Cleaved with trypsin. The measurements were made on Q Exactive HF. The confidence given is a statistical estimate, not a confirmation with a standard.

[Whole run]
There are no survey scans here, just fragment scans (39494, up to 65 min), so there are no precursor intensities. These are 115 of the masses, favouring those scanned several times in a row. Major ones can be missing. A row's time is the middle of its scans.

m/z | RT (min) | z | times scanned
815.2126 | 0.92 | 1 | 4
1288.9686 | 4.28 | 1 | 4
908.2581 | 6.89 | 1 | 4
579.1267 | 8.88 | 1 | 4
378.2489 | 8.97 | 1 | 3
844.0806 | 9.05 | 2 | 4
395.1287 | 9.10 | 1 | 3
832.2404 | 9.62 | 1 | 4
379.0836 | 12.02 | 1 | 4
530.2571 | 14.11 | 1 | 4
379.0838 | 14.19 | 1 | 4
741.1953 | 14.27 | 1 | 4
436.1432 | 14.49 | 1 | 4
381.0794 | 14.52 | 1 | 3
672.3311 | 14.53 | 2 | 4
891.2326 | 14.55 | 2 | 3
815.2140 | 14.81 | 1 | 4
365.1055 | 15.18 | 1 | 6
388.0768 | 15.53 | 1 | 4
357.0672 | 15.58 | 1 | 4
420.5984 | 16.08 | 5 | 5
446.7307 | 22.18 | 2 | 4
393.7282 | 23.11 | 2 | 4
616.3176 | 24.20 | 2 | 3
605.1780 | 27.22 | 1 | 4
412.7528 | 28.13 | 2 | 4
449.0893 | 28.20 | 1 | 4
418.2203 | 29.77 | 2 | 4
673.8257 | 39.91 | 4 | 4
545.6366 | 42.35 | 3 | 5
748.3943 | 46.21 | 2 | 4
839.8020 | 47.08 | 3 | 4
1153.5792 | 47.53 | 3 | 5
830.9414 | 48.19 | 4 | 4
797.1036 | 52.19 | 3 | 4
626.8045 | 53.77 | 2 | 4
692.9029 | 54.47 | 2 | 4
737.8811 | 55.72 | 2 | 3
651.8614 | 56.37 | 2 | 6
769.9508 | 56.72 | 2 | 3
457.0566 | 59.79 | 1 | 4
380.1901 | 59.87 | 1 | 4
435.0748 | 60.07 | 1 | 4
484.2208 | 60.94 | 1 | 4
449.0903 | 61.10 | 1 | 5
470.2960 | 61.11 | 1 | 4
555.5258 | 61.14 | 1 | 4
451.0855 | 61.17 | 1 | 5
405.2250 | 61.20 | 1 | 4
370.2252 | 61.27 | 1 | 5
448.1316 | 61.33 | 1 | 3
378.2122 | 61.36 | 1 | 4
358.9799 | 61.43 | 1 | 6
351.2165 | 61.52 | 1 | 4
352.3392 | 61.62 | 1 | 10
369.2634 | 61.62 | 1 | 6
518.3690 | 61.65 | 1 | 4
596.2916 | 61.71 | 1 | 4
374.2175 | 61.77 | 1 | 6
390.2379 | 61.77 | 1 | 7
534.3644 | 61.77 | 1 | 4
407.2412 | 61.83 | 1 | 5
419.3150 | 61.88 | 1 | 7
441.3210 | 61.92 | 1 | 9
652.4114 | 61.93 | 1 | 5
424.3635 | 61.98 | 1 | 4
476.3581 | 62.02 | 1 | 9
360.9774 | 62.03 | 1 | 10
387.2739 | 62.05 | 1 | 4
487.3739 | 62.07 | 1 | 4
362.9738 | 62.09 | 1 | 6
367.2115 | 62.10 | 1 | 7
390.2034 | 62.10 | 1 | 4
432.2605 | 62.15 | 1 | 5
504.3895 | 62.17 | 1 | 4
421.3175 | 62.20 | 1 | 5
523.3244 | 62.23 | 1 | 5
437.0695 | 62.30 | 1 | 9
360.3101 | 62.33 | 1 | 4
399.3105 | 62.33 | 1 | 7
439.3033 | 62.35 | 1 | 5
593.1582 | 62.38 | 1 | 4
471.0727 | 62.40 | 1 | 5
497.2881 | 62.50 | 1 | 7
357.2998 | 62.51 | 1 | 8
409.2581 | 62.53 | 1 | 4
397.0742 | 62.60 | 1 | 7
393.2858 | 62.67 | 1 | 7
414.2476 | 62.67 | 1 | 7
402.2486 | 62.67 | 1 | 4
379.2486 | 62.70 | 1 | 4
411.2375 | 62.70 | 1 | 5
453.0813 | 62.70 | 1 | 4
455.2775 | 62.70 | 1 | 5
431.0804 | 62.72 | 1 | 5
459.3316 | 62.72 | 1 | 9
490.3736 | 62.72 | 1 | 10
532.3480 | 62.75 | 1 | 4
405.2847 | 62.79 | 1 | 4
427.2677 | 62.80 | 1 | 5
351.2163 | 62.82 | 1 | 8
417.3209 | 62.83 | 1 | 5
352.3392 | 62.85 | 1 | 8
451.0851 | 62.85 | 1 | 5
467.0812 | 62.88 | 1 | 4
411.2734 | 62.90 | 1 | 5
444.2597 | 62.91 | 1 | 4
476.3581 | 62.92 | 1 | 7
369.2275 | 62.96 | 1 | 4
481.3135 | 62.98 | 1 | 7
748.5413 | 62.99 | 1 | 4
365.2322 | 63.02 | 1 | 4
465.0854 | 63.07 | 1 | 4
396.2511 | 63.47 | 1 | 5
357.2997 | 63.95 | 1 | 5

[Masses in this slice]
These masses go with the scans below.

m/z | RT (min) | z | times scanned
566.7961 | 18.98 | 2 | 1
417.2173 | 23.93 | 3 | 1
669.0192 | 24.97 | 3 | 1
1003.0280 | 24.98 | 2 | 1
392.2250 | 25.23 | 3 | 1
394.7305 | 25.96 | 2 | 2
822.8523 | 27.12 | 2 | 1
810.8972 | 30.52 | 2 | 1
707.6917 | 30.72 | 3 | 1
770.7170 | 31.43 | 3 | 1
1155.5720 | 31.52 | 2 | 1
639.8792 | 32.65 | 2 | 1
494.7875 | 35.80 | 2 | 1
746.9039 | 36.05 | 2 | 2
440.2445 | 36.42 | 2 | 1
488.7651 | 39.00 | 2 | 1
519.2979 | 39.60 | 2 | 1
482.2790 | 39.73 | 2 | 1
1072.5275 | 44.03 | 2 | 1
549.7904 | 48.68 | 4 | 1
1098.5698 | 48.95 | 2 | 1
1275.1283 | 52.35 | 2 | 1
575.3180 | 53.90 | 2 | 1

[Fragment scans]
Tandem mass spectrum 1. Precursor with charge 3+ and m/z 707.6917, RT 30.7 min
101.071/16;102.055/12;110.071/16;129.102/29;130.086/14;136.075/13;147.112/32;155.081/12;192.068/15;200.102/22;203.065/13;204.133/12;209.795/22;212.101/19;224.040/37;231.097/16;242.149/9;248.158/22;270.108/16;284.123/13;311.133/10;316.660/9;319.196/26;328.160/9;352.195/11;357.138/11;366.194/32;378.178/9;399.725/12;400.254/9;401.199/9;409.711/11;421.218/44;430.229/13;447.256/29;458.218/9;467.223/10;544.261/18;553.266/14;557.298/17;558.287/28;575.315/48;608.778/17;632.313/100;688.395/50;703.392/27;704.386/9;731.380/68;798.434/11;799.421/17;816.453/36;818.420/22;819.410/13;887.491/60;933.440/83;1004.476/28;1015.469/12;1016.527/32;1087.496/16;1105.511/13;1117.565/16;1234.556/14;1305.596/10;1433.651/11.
Fragment ions:
147.112	y1
248.158	y2
319.196	y3
447.256	y4
575.315	y5
688.395	y6
816.453	y7
887.491	y8
1016.527	y9
421.218	b3
632.313	b5
316.660	b5 2+
731.380	b6
366.194	b6 2+
818.420	b7
409.711	b7 2+
933.440	b8
467.223	b8 2+
1004.476	b9
1105.511	b10
553.266	b10 2+
1234.556	b11
1305.596	b12
1433.651	b13
129.102	y1-H2O
130.086	y1-NH3
430.229	y4-NH3
557.298	y5-H2O
558.287	y5-NH3
799.421	y7-NH3
399.725	y7-H2O 2+
401.199	b7-NH3 2+
458.218	b8-H2O 2+
544.261	b10-H2O 2+
608.778	b11-H2O 2+
200.102	int AQ
203.065	int SD
212.101	int PN
231.097	int TE
242.149	int QI
328.160	int QQA
101.071	imm Q
102.055	imm E
136.075	imm Y
Sequence: RYTPNVSDATEAQIQQATK [near certain, 99%]

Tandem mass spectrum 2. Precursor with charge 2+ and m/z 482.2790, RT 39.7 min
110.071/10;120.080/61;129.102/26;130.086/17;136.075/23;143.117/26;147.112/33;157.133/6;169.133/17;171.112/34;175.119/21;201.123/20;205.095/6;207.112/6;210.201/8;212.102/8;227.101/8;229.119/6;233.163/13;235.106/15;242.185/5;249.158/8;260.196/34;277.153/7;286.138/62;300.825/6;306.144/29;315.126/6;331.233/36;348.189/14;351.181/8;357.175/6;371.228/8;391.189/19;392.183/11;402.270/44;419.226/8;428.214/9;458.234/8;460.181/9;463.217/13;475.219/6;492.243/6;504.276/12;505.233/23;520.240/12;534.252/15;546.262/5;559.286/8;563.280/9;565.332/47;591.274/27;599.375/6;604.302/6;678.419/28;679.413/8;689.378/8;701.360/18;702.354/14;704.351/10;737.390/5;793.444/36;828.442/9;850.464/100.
Fragment ions:
147.112	y1
260.196	y2
331.233	y3
402.270	y4
565.332	y5
678.419	y6
793.444	y7
850.464	y8
171.112	b2
286.138	b3
129.102	y1-H2O
130.086	y1-NH3
242.185	y2-H2O
143.117	a2
201.123	int DL-CO
207.112	int YA-CO
229.119	int DL
235.106	int YA
249.158	int LY-CO
277.153	int LY
306.144	int YAA
348.189	int LYA
392.183	int DLY
419.226	int LYAA
463.217	int DLYA
136.075	imm Y
Sequence: LGDLYAALK [near certain, 99%]

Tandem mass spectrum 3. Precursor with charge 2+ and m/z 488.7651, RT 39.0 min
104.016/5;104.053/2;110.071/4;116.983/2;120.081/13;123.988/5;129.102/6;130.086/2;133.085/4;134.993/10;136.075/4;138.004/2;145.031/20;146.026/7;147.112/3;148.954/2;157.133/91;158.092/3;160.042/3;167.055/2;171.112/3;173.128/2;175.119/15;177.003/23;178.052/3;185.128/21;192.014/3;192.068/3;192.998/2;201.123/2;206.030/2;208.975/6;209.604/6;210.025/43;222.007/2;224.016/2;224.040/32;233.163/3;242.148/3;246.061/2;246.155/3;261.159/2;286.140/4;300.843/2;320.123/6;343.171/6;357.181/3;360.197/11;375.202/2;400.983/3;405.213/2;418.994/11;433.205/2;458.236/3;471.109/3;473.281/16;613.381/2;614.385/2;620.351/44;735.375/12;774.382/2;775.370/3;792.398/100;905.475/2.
Fragment ions:
175.119	y1
246.155	y2
360.197	y3
473.281	y4
620.351	y5
735.375	y6
792.398	y7
905.475	y8
185.128	b2
242.148	b3
158.092	y1-NH3
343.171	y3-NH3
774.382	y7-H2O
775.370	y7-NH3
157.133	a2
171.112	int LG
233.163	int FI-CO
261.159	int FI
286.140	int LGD
320.123	int GDF
375.202	int FIN
433.205	int LGDF
120.081	imm F
Sequence: ALGDFINAR [near certain, 99%]

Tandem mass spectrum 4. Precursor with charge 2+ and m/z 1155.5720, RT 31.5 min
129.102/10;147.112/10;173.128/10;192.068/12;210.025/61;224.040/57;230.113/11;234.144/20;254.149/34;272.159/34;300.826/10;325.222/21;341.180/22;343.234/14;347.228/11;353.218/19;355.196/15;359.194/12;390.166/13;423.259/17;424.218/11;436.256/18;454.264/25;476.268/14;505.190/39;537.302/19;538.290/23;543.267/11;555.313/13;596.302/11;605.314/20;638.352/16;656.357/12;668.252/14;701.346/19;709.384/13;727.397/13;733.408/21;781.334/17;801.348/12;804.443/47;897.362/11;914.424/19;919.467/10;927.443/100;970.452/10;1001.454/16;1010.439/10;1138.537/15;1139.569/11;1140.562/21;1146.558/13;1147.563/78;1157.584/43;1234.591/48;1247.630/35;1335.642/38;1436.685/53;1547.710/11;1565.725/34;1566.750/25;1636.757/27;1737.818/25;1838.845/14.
Fragment ions:
147.112	y1
234.144	y2
347.228	y3
476.268	y4
605.314	y5
733.408	y6
804.443	y7
919.467	y8
1147.563	y10
1234.591	y11
1335.642	y12
1436.685	y13
1565.725	y14
1636.757	y15
1737.818	y16
1838.845	y17
970.452	y18 2+
272.159	b3
129.102	y1-H2O
1547.710	y14-H2O
254.149	b3-H2O
353.218	b4-H2O
454.264	b5-H2O
555.313	b6-H2O
656.357	b7-H2O
727.397	b8-H2O
1146.558	parent-H2O 2+
359.194	int GTVT
Sequence: IGTVTTTAETTSPMDAKEELSK [near certain, 99%]

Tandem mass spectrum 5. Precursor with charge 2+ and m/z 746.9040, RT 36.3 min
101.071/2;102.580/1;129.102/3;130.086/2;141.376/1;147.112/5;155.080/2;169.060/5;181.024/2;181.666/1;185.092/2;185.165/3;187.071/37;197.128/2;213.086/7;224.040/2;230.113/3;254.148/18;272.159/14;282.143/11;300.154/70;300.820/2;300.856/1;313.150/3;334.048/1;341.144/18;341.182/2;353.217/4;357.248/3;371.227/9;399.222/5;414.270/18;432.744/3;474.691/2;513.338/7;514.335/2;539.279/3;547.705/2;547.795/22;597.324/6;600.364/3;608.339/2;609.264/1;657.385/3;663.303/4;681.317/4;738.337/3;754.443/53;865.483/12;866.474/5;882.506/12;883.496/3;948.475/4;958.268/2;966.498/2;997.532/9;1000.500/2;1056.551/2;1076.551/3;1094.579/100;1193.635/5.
Fragment ions:
147.112	y1
357.248	y3
414.270	y4
513.338	y5
600.364	y6
657.385	y7
754.443	y8
882.506	y9
997.532	y10
1094.579	y11
547.795	y11 2+
597.324	y12 2+
187.071	b2
300.154	b3
399.222	b4
129.102	y1-H2O
130.086	y1-NH3
432.744	y9-H2O 2+
539.279	y11-NH3 2+
169.060	b2-H2O
282.143	b3-H2O
272.159	a3
371.227	a4
155.080	int PG
185.092	int PD-CO
197.128	int VP
213.086	int PD
254.148	int VGP
341.144	int PDQ
341.182	int PGSV
101.071	imm Q
Sequence: EGIVPDQPGSVGPIK [near certain, 99%]

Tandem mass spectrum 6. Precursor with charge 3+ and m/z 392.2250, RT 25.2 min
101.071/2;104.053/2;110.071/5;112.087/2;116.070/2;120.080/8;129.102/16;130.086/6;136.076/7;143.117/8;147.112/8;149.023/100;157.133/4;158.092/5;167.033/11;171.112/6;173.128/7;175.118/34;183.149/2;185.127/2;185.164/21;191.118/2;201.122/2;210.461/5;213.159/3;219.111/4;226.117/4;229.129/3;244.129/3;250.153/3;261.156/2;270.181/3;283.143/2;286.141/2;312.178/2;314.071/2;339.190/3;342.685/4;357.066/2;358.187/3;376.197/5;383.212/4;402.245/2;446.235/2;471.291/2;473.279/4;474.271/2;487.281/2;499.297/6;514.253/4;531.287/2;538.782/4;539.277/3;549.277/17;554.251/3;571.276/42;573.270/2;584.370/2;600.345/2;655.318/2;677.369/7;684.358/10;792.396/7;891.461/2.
Fragment ions:
175.118	y1
549.277	y4
677.369	y5
339.190	y5 2+
792.396	y6
891.461	y7
446.235	y7 2+
531.287	y9 2+
171.112	b2
158.092	y1-NH3
143.117	a2
270.181	int GLV
112.087	imm R-NH3
136.076	imm Y
Sequence: IGLVDKPNYR [near certain, 99%]

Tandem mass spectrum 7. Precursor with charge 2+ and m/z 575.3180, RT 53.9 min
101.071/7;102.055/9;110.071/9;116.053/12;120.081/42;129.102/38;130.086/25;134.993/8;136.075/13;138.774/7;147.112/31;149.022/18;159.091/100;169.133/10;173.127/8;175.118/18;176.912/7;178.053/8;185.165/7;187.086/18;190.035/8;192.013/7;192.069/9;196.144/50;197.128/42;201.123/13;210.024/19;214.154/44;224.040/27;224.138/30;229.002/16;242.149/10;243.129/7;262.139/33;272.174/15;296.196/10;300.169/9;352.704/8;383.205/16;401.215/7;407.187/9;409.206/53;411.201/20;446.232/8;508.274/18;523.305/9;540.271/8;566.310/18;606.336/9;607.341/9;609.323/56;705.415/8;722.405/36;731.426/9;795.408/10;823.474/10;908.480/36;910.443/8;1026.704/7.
Fragment ions:
147.112	y1
262.139	y2
409.206	y3
508.274	y4
609.323	y5
722.405	y6
908.480	y7
242.149	b2
129.102	y1-H2O
130.086	y1-NH3
352.704	y6-H2O 2+
446.232	y7-NH3 2+
224.138	b2-H2O
411.201	b3-NH3
523.305	b4-H2O
101.071	a1
214.154	a2
566.310	parent-H2O 2+
173.127	int TV-CO
201.123	int TV
272.174	int LW-CO
300.169	int LW
383.205	int WLT-H2O
401.215	int WLT
120.081	imm F
159.091	imm W
Sequence: QLWLTVFDK [near certain, 99%]

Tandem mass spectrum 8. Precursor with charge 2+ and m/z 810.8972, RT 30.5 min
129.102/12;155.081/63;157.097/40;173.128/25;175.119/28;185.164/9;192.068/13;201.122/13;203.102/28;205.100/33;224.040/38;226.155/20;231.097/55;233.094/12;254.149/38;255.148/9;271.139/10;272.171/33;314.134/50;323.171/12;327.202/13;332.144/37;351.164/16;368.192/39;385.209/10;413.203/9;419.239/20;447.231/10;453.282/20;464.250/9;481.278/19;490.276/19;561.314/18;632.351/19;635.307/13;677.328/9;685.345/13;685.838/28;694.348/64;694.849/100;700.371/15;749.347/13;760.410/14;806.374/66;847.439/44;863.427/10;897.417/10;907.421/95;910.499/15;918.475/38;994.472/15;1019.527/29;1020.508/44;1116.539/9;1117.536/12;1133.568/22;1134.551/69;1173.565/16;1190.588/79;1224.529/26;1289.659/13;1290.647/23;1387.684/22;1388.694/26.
Fragment ions:
175.119	y1
272.171	y2
419.239	y3
490.276	y4
561.314	y5
632.351	y6
760.410	y7
847.439	y8
918.475	y9
1019.527	y10
1133.568	y11
1190.588	y12
1289.659	y13
231.097	b2
332.144	b3
255.148	y2-NH3
1116.539	y11-NH3
1173.565	y12-NH3
314.134	b3-H2O
413.203	b4-H2O
203.102	a2
271.139	int VGN
1117.536	y11-NH3 iso1
Sequence: TETVGNTASQAAAFPR [very likely, 90%]

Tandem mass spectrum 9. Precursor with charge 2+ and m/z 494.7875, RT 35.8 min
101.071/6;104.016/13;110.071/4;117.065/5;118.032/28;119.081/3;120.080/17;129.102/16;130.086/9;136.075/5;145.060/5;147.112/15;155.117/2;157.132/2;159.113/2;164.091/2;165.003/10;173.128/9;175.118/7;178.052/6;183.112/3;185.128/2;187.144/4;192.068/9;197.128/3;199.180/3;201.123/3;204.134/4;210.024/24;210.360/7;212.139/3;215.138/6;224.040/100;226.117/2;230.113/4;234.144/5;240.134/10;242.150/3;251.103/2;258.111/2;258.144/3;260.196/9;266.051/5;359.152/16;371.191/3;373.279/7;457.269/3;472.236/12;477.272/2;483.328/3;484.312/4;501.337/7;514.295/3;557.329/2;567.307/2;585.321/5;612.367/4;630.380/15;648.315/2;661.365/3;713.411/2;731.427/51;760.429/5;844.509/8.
Fragment ions:
147.112	y1
260.196	y2
373.279	y3
501.337	y4
630.380	y5
731.427	y6
844.509	y7
145.060	b2
258.144	b3
129.102	y1-H2O
130.086	y1-NH3
483.328	y4-H2O
484.312	y4-NH3
612.367	y5-H2O
713.411	y6-H2O
457.269	y8-H2O 2+
240.134	b3-H2O
117.065	a2
359.152	int TEQ
371.191	int EQL
472.236	int ITEQ
101.071	imm Q
Sequence: GSITEQLLK [near certain, 99%]

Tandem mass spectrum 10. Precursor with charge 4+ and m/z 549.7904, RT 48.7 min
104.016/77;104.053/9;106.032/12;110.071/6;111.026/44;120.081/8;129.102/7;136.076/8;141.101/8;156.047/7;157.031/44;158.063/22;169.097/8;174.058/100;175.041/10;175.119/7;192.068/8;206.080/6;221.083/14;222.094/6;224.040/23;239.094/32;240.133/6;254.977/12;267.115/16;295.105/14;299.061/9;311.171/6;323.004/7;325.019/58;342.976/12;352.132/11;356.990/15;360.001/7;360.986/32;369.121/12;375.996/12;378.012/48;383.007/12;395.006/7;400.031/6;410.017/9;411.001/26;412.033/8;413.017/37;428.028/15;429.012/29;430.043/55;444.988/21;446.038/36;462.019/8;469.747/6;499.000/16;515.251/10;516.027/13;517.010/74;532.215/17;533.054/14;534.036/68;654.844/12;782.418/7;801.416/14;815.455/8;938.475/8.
Fragment ions:
175.119	y1
515.251	y4
801.416	y7
938.475	y8
469.747	y8 2+
654.844	y11 2+
782.418	y14 2+
352.132	b3
267.115	a2
104.053	imm M
110.071	imm H
136.076	imm Y
Sequence: MYGLPAAAIAIWHSAKPENR [very likely, 90%]

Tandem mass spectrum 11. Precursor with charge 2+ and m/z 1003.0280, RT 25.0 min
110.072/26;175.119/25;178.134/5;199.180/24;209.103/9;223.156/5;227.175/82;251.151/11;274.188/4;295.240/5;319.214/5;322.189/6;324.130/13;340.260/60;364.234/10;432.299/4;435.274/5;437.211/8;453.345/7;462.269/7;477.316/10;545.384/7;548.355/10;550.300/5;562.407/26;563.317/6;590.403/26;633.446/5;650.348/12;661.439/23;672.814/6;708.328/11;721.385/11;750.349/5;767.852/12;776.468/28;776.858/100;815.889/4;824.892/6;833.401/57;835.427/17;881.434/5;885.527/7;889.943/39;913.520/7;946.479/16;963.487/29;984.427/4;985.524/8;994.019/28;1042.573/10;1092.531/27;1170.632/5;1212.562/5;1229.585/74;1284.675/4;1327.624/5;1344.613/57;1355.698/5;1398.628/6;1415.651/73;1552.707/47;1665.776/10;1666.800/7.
Fragment ions:
175.119	y1
274.188	y2
462.269	y4
563.317	y5
650.348	y6
721.385	y7
835.427	y8
963.487	y9
1092.531	y10
1229.585	y11
1344.613	y12
672.814	y12 2+
1415.651	y13
708.328	y13 2+
1552.707	y14
776.858	y14 2+
833.401	y15 2+
889.943	y16 2+
946.479	y17 2+
227.175	b2
340.260	b3
453.345	b4
590.403	b5
661.439	b6
776.468	b7
913.520	b8
1042.573	b9
1170.632	b10
1284.675	b11
1355.698	b12
1212.562	y11-NH3
1398.628	y13-NH3
767.852	y14-H2O 2+
824.892	y15-NH3 2+
881.434	y16-NH3 2+
199.180	a2
562.407	a5
633.446	a6
885.527	a8
994.019	parent-H2O 2+
209.103	int HA
223.156	int LH-CO
251.151	int LH
322.189	int LHA
324.130	int HAD
364.234	int ILH
435.274	int ILHA
437.211	int LHAD
477.316	int LILH
110.072	imm H
Sequence: ILILHADHEQNASTSTVR [near certain, 99%]

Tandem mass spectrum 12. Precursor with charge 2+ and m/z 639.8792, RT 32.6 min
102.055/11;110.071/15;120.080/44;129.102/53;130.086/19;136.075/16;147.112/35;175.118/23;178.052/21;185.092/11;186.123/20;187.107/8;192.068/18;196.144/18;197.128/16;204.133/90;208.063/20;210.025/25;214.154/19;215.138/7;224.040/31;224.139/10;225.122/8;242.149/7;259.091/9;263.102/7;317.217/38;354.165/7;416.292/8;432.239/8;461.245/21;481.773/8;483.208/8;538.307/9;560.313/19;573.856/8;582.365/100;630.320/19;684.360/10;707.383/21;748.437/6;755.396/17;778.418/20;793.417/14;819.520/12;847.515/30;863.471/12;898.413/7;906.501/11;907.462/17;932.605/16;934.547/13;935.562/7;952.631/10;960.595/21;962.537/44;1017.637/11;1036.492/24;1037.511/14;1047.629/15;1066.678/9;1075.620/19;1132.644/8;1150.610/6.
Fragment ions:
147.112	y1
204.133	y2
317.217	y3
952.631	y9
1066.678	y10
582.365	y11 2+
863.471	b8
432.239	b8 2+
962.537	b9
481.773	b9 2+
1075.620	b10
1132.644	b11
129.102	y1-H2O
130.086	y1-NH3
186.123	y2-H2O
187.107	y2-NH3
573.856	y11-NH3 2+
185.092	a2
934.547	a9
1047.629	a10
538.307	int PNGIR
Sequence: DPNGIRPLVIGK [near certain, 99%]
Probably mixed in: QLEEAFVSAQR, charge 2, m/z 639.33; its peaks: y1 175.118, b2 242.149, y4 461.245, y5 560.313, y6 707.383, y7 778.418, y8 907.462

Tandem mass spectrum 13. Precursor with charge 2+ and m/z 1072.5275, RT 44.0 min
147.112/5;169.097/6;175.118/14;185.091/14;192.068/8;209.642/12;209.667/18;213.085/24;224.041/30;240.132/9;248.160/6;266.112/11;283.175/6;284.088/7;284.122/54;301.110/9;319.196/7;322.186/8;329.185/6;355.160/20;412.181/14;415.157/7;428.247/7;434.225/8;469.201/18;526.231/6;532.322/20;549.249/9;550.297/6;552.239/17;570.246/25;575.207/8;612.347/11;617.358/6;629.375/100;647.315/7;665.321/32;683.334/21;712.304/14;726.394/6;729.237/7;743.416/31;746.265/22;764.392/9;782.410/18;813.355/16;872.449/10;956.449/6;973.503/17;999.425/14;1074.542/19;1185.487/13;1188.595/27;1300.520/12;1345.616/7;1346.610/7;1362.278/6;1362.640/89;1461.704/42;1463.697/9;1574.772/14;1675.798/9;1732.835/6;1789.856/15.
Fragment ions:
175.118	y1
322.186	y2
532.322	y4
629.375	y5
743.416	y6
872.449	y7
973.503	y8
1074.542	y9
1188.595	y10
1362.640	y11
1461.704	y12
1574.772	y13
1732.835	y15
1789.856	y16
213.085	b2
284.122	b3
355.160	b4
412.181	b5
469.201	b6
570.246	b7
683.334	b8
782.410	b9
956.449	b10
612.347	y5-NH3
726.394	y6-NH3
1345.616	y11-NH3
266.112	b3-H2O
552.239	b7-H2O
665.321	b8-H2O
764.392	b9-H2O
185.091	a2
169.097	int PA
240.132	int PAA
1346.610	y11-NH3 iso1
Sequence: DPAAGGTLVC[+71.0371]NTTENPPLFR [very likely, 90%]

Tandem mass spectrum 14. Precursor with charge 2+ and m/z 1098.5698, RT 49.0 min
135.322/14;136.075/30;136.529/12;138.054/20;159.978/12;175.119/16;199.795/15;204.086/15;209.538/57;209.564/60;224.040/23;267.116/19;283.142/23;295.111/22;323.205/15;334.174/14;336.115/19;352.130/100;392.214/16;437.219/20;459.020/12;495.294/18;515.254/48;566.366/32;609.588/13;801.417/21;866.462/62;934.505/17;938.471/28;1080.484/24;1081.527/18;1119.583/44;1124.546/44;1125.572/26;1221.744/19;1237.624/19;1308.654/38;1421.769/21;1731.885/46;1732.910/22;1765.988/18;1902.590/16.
Same neutral mass as scan 10, at another charge and at about the same time. Shared peaks include scan 10's b3, y1, y4, y7 and y8.
Fragment ions:
175.119	y1
515.254	y4
801.417	y7
938.471	y8
1124.546	y9
1237.624	y10
1308.654	y11
1421.769	y12
1731.885	y16
866.462	y16 2+
295.111	b2
352.130	b3
267.116	a2
334.174	int YGL
136.075	imm Y
Sequence: MYGLPAAAIAIWHSAKPENR [near certain, 99%]

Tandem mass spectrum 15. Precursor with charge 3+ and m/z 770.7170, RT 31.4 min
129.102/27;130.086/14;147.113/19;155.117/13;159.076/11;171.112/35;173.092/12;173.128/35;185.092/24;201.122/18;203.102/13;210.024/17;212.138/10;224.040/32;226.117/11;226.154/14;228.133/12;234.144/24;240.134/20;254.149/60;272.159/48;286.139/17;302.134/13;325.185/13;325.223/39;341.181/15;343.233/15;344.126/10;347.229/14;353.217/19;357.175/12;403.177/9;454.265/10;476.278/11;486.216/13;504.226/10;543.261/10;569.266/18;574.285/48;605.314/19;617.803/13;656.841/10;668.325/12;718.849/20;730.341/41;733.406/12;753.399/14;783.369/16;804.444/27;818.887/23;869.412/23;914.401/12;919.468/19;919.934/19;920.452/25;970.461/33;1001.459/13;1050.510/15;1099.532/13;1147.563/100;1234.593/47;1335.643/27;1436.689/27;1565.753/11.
The same neutral mass as scan 4, at another charge and at about the same time. The peaks in common include that scan's y6, y7, y8, y10, y11, y12, y13 and y18 2+.
Fragment ions:
147.113	y1
234.144	y2
347.229	y3
605.314	y5
733.406	y6
804.444	y7
919.468	y8
1050.510	y9
1147.563	y10
574.285	y10 2+
1234.593	y11
617.803	y11 2+
1335.643	y12
668.325	y12 2+
1436.689	y13
718.849	y13 2+
783.369	y14 2+
818.887	y15 2+
869.412	y16 2+
919.934	y17 2+
970.461	y18 2+
171.112	b2
272.159	b3
129.102	y1-H2O
130.086	y1-NH3
254.149	b3-H2O
353.217	b4-H2O
454.265	b5-H2O
159.076	int GT
173.092	int TA
173.128	int TV-CO
185.092	int SP
201.122	int TV
203.102	int TT
286.139	int TSP
302.134	int TAE
344.126	int PMD
543.261	int PMDAK
Sequence: IGTVTTTAETTSPMDAKEELSK [near certain, 99%]

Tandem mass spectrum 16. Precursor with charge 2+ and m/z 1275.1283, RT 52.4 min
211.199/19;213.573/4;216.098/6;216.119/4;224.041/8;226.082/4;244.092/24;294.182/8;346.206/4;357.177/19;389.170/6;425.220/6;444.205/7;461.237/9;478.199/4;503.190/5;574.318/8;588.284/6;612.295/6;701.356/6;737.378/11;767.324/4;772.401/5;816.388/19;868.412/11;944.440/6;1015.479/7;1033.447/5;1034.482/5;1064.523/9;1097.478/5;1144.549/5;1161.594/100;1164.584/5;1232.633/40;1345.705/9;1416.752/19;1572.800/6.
Fragment ions:
346.206	y3
461.237	y4
574.318	y5
737.378	y6
868.412	y7
1161.594	y10
1232.633	y11
1345.705	y12
1416.752	y13
244.092	b2
357.177	b3
444.205	b4
1144.549	y10-NH3
226.082	b2-H2O
612.295	b6-H2O
216.098	a2
294.182	int PPV
425.220	int PPVM
588.284	int PPVMY
Sequence: NELSSVDGC[+71.0371]GVAIAPPVMYLDQAK via the M+1 peak [very likely, 90%]

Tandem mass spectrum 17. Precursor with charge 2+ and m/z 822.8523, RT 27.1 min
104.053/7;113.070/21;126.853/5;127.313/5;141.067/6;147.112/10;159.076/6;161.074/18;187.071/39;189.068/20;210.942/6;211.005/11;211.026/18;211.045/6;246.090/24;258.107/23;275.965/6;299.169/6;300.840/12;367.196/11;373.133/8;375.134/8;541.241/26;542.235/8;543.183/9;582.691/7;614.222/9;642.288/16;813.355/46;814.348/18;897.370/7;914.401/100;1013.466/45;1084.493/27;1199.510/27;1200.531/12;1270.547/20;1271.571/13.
Fragment ions:
147.112	y1
367.196	y3
541.241	y4
642.288	y5
813.355	y7
914.401	y8
1013.466	y9
1084.493	y10
189.068	b2
246.090	b3
375.134	b4
897.370	y8-NH3
543.183	b6-H2O
614.222	b7-H2O
161.074	a2
141.067	int TG-H2O
159.076	int TG
187.071	int GE
258.107	int GEA
373.133	int GEAD
104.053	imm M
Sequence: GMGEADAVTGNTC[+71.0371]GYK [very likely, 90%]

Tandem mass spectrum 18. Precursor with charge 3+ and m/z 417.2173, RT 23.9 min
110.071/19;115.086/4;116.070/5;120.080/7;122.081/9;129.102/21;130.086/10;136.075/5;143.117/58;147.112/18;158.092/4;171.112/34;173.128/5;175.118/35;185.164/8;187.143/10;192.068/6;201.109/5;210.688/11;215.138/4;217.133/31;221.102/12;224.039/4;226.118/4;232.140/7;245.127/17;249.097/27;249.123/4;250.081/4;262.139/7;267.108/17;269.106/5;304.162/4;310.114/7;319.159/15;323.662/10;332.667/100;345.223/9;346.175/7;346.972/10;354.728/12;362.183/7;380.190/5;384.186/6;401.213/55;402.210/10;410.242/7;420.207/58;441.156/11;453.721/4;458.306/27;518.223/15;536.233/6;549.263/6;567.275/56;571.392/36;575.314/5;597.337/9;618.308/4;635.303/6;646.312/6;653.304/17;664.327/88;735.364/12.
Fragment ions:
175.118	y1
304.162	y2
401.213	y3
201.109	y3 2+
597.337	y5
453.721	y8 2+
653.304	b6
158.092	y1-NH3
384.186	y3-NH3
635.303	b6-H2O
185.164	a2
110.071	imm H
Sequence: LVMHGDPVPER [near certain, 98%]
Probably mixed in: VAPFTGDK, charge 2, m/z 417.72; its peaks: y1 147.112, b2 171.112, y2 262.139, y3 319.159, y4 420.207, y5 567.275, y6 664.327, y7 735.364

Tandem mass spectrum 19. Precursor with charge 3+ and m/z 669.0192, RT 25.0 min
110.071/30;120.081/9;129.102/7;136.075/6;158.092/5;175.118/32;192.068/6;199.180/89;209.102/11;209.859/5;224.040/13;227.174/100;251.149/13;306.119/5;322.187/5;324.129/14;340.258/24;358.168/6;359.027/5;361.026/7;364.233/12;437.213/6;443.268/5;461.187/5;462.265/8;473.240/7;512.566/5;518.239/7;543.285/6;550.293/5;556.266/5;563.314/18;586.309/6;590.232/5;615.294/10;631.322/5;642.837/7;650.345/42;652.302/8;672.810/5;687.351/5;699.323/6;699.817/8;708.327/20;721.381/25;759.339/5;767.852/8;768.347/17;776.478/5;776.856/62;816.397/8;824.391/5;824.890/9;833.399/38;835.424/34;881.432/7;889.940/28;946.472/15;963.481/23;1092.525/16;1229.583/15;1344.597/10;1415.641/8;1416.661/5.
The same neutral mass as scan 11, in a different charge state and at about the same time. The peaks in common include scan 11's y12, y12 2+, y13, y13 2+, y14 2+, y15 2+, y16 2+ and y17 2+.
Fragment ions:
175.118	y1
462.265	y4
563.314	y5
650.345	y6
721.381	y7
835.424	y8
963.481	y9
1092.525	y10
1229.583	y11
615.294	y11 2+
1344.597	y12
672.810	y12 2+
1415.641	y13
708.327	y13 2+
776.856	y14 2+
833.399	y15 2+
889.940	y16 2+
946.472	y17 2+
631.322	y17 3+
227.174	b2
340.258	b3
642.837	b11 2+
158.092	y1-NH3
473.240	y9-H2O 2+
699.323	y13-H2O 2+
699.817	y13-NH3 2+
767.852	y14-H2O 2+
768.347	y14-NH3 2+
824.391	y15-H2O 2+
824.890	y15-NH3 2+
881.432	y16-NH3 2+
199.180	a2
209.102	int HA
251.149	int LH
322.187	int LHA
324.129	int HAD
364.233	int ILH
437.213	int LHAD
461.187	int HADH
110.071	imm H
Sequence: ILILHADHEQNASTSTVR [near certain, 99%]

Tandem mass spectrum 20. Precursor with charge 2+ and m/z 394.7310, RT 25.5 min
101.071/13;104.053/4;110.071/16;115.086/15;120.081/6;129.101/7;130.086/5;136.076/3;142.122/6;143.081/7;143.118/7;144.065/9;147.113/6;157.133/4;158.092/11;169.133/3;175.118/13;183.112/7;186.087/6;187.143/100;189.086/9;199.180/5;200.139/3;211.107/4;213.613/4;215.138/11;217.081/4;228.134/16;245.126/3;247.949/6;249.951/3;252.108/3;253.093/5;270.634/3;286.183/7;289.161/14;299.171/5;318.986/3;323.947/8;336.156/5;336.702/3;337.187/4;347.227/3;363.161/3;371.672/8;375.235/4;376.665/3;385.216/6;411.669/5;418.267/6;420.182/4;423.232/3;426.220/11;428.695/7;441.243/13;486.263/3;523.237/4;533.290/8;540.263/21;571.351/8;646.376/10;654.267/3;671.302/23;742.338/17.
Fragment ions:
147.113	y1
347.227	y3
418.267	y4
533.290	y5
646.376	y6
143.081	b2
129.101	y1-H2O
130.086	y1-NH3
115.086	a2
Sequence: AALDASLK [very likely, 85%]

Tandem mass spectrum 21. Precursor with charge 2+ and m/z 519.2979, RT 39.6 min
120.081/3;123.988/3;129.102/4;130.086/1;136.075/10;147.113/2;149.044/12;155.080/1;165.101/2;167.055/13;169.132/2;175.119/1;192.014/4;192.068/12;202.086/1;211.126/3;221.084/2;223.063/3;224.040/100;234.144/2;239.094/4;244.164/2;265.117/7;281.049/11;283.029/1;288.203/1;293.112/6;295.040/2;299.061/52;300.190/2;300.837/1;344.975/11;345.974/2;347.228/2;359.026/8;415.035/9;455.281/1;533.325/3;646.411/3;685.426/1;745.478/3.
Fragment ions:
147.113	y1
234.144	y2
347.228	y3
533.325	y5
646.411	y6
745.478	y7
293.112	b2
129.102	y1-H2O
130.086	y1-NH3
265.117	a2
136.075	imm Y
Sequence: YEVISVLSK [very likely, 90%]

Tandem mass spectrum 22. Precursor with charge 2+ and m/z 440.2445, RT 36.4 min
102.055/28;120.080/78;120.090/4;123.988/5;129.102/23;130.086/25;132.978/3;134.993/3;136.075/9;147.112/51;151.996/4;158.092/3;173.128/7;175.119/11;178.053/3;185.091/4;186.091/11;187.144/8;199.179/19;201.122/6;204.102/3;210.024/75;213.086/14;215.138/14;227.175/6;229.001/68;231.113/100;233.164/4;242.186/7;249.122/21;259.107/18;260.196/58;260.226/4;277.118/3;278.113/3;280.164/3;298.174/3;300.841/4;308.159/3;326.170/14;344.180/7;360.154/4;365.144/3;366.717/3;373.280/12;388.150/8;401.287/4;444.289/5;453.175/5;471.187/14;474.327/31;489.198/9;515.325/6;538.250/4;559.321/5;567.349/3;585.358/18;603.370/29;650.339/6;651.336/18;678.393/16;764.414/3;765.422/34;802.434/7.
Fragment ions:
147.112	y1
260.196	y2
373.280	y3
474.327	y4
603.370	y5
277.118	b2
129.102	y1-H2O
130.086	y1-NH3
242.186	y2-H2O
585.358	y5-H2O
366.717	y6-H2O 2+
259.107	b2-H2O
388.150	b3-H2O
489.198	b4-H2O
102.055	a1
249.122	a2
326.170	int ETI-H2O
344.180	int ETI
120.080	imm F
Sequence: EFETILK [near certain, 99%]

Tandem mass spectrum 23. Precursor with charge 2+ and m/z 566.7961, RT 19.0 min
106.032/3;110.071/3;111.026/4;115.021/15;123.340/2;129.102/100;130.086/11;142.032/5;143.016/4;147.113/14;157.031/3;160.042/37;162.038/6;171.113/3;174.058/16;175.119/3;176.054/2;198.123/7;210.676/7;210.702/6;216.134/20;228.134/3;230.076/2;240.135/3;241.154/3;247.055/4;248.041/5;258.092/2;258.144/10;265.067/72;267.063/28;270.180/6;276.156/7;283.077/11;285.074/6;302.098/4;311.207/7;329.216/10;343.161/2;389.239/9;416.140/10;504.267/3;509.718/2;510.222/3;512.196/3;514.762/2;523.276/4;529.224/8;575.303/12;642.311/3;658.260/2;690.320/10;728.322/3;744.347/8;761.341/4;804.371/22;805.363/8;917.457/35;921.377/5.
Fragment ions:
147.113	y1
276.156	y2
389.239	y3
504.267	y4
575.303	y5
690.320	y6
804.371	y7
917.457	y8
523.276	y9 2+
216.134	b2
329.216	b3
744.347	b7
129.102	y1-H2O
130.086	y1-NH3
258.144	y2-H2O
514.762	y9-NH3 2+
198.123	b2-H2O
311.207	b3-H2O
302.098	int DAD
343.161	int LND
416.140	int NDAD
Sequence: SKLNDADIEK [near certain, 99%]

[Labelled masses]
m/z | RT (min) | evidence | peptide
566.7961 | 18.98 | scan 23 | SKLNDADIEK
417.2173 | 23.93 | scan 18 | LVMHGDPVPER
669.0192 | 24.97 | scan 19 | ILILHADHEQNASTSTVR
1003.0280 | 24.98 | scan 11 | ILILHADHEQNASTSTVR
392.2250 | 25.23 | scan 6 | IGLVDKPNYR
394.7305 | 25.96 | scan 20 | AALDASLK
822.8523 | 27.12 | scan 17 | GMGEADAVTGNTC[+71.0371]GYK
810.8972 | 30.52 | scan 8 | TETVGNTASQAAAFPR
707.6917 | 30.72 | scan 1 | RYTPNVSDATEAQIQQATK
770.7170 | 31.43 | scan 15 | IGTVTTTAETTSPMDAKEELSK
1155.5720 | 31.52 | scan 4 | IGTVTTTAETTSPMDAKEELSK
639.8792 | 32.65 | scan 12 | DPNGIRPLVIGK
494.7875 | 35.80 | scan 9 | GSITEQLLK
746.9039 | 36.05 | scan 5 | EGIVPDQPGSVGPIK
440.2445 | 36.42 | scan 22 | EFETILK
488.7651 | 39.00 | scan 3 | ALGDFINAR
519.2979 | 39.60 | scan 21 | YEVISVLSK
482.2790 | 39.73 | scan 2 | LGDLYAALK
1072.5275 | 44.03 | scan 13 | DPAAGGTLVC[+71.0371]NTTENPPLFR
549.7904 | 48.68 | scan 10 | MYGLPAAAIAIWHSAKPENR
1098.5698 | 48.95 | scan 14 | MYGLPAAAIAIWHSAKPENR
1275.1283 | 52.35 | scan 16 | NELSSVDGC[+71.0371]GVAIAPPVMYLDQAK via the M+1 peak
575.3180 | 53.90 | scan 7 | QLWLTVFDK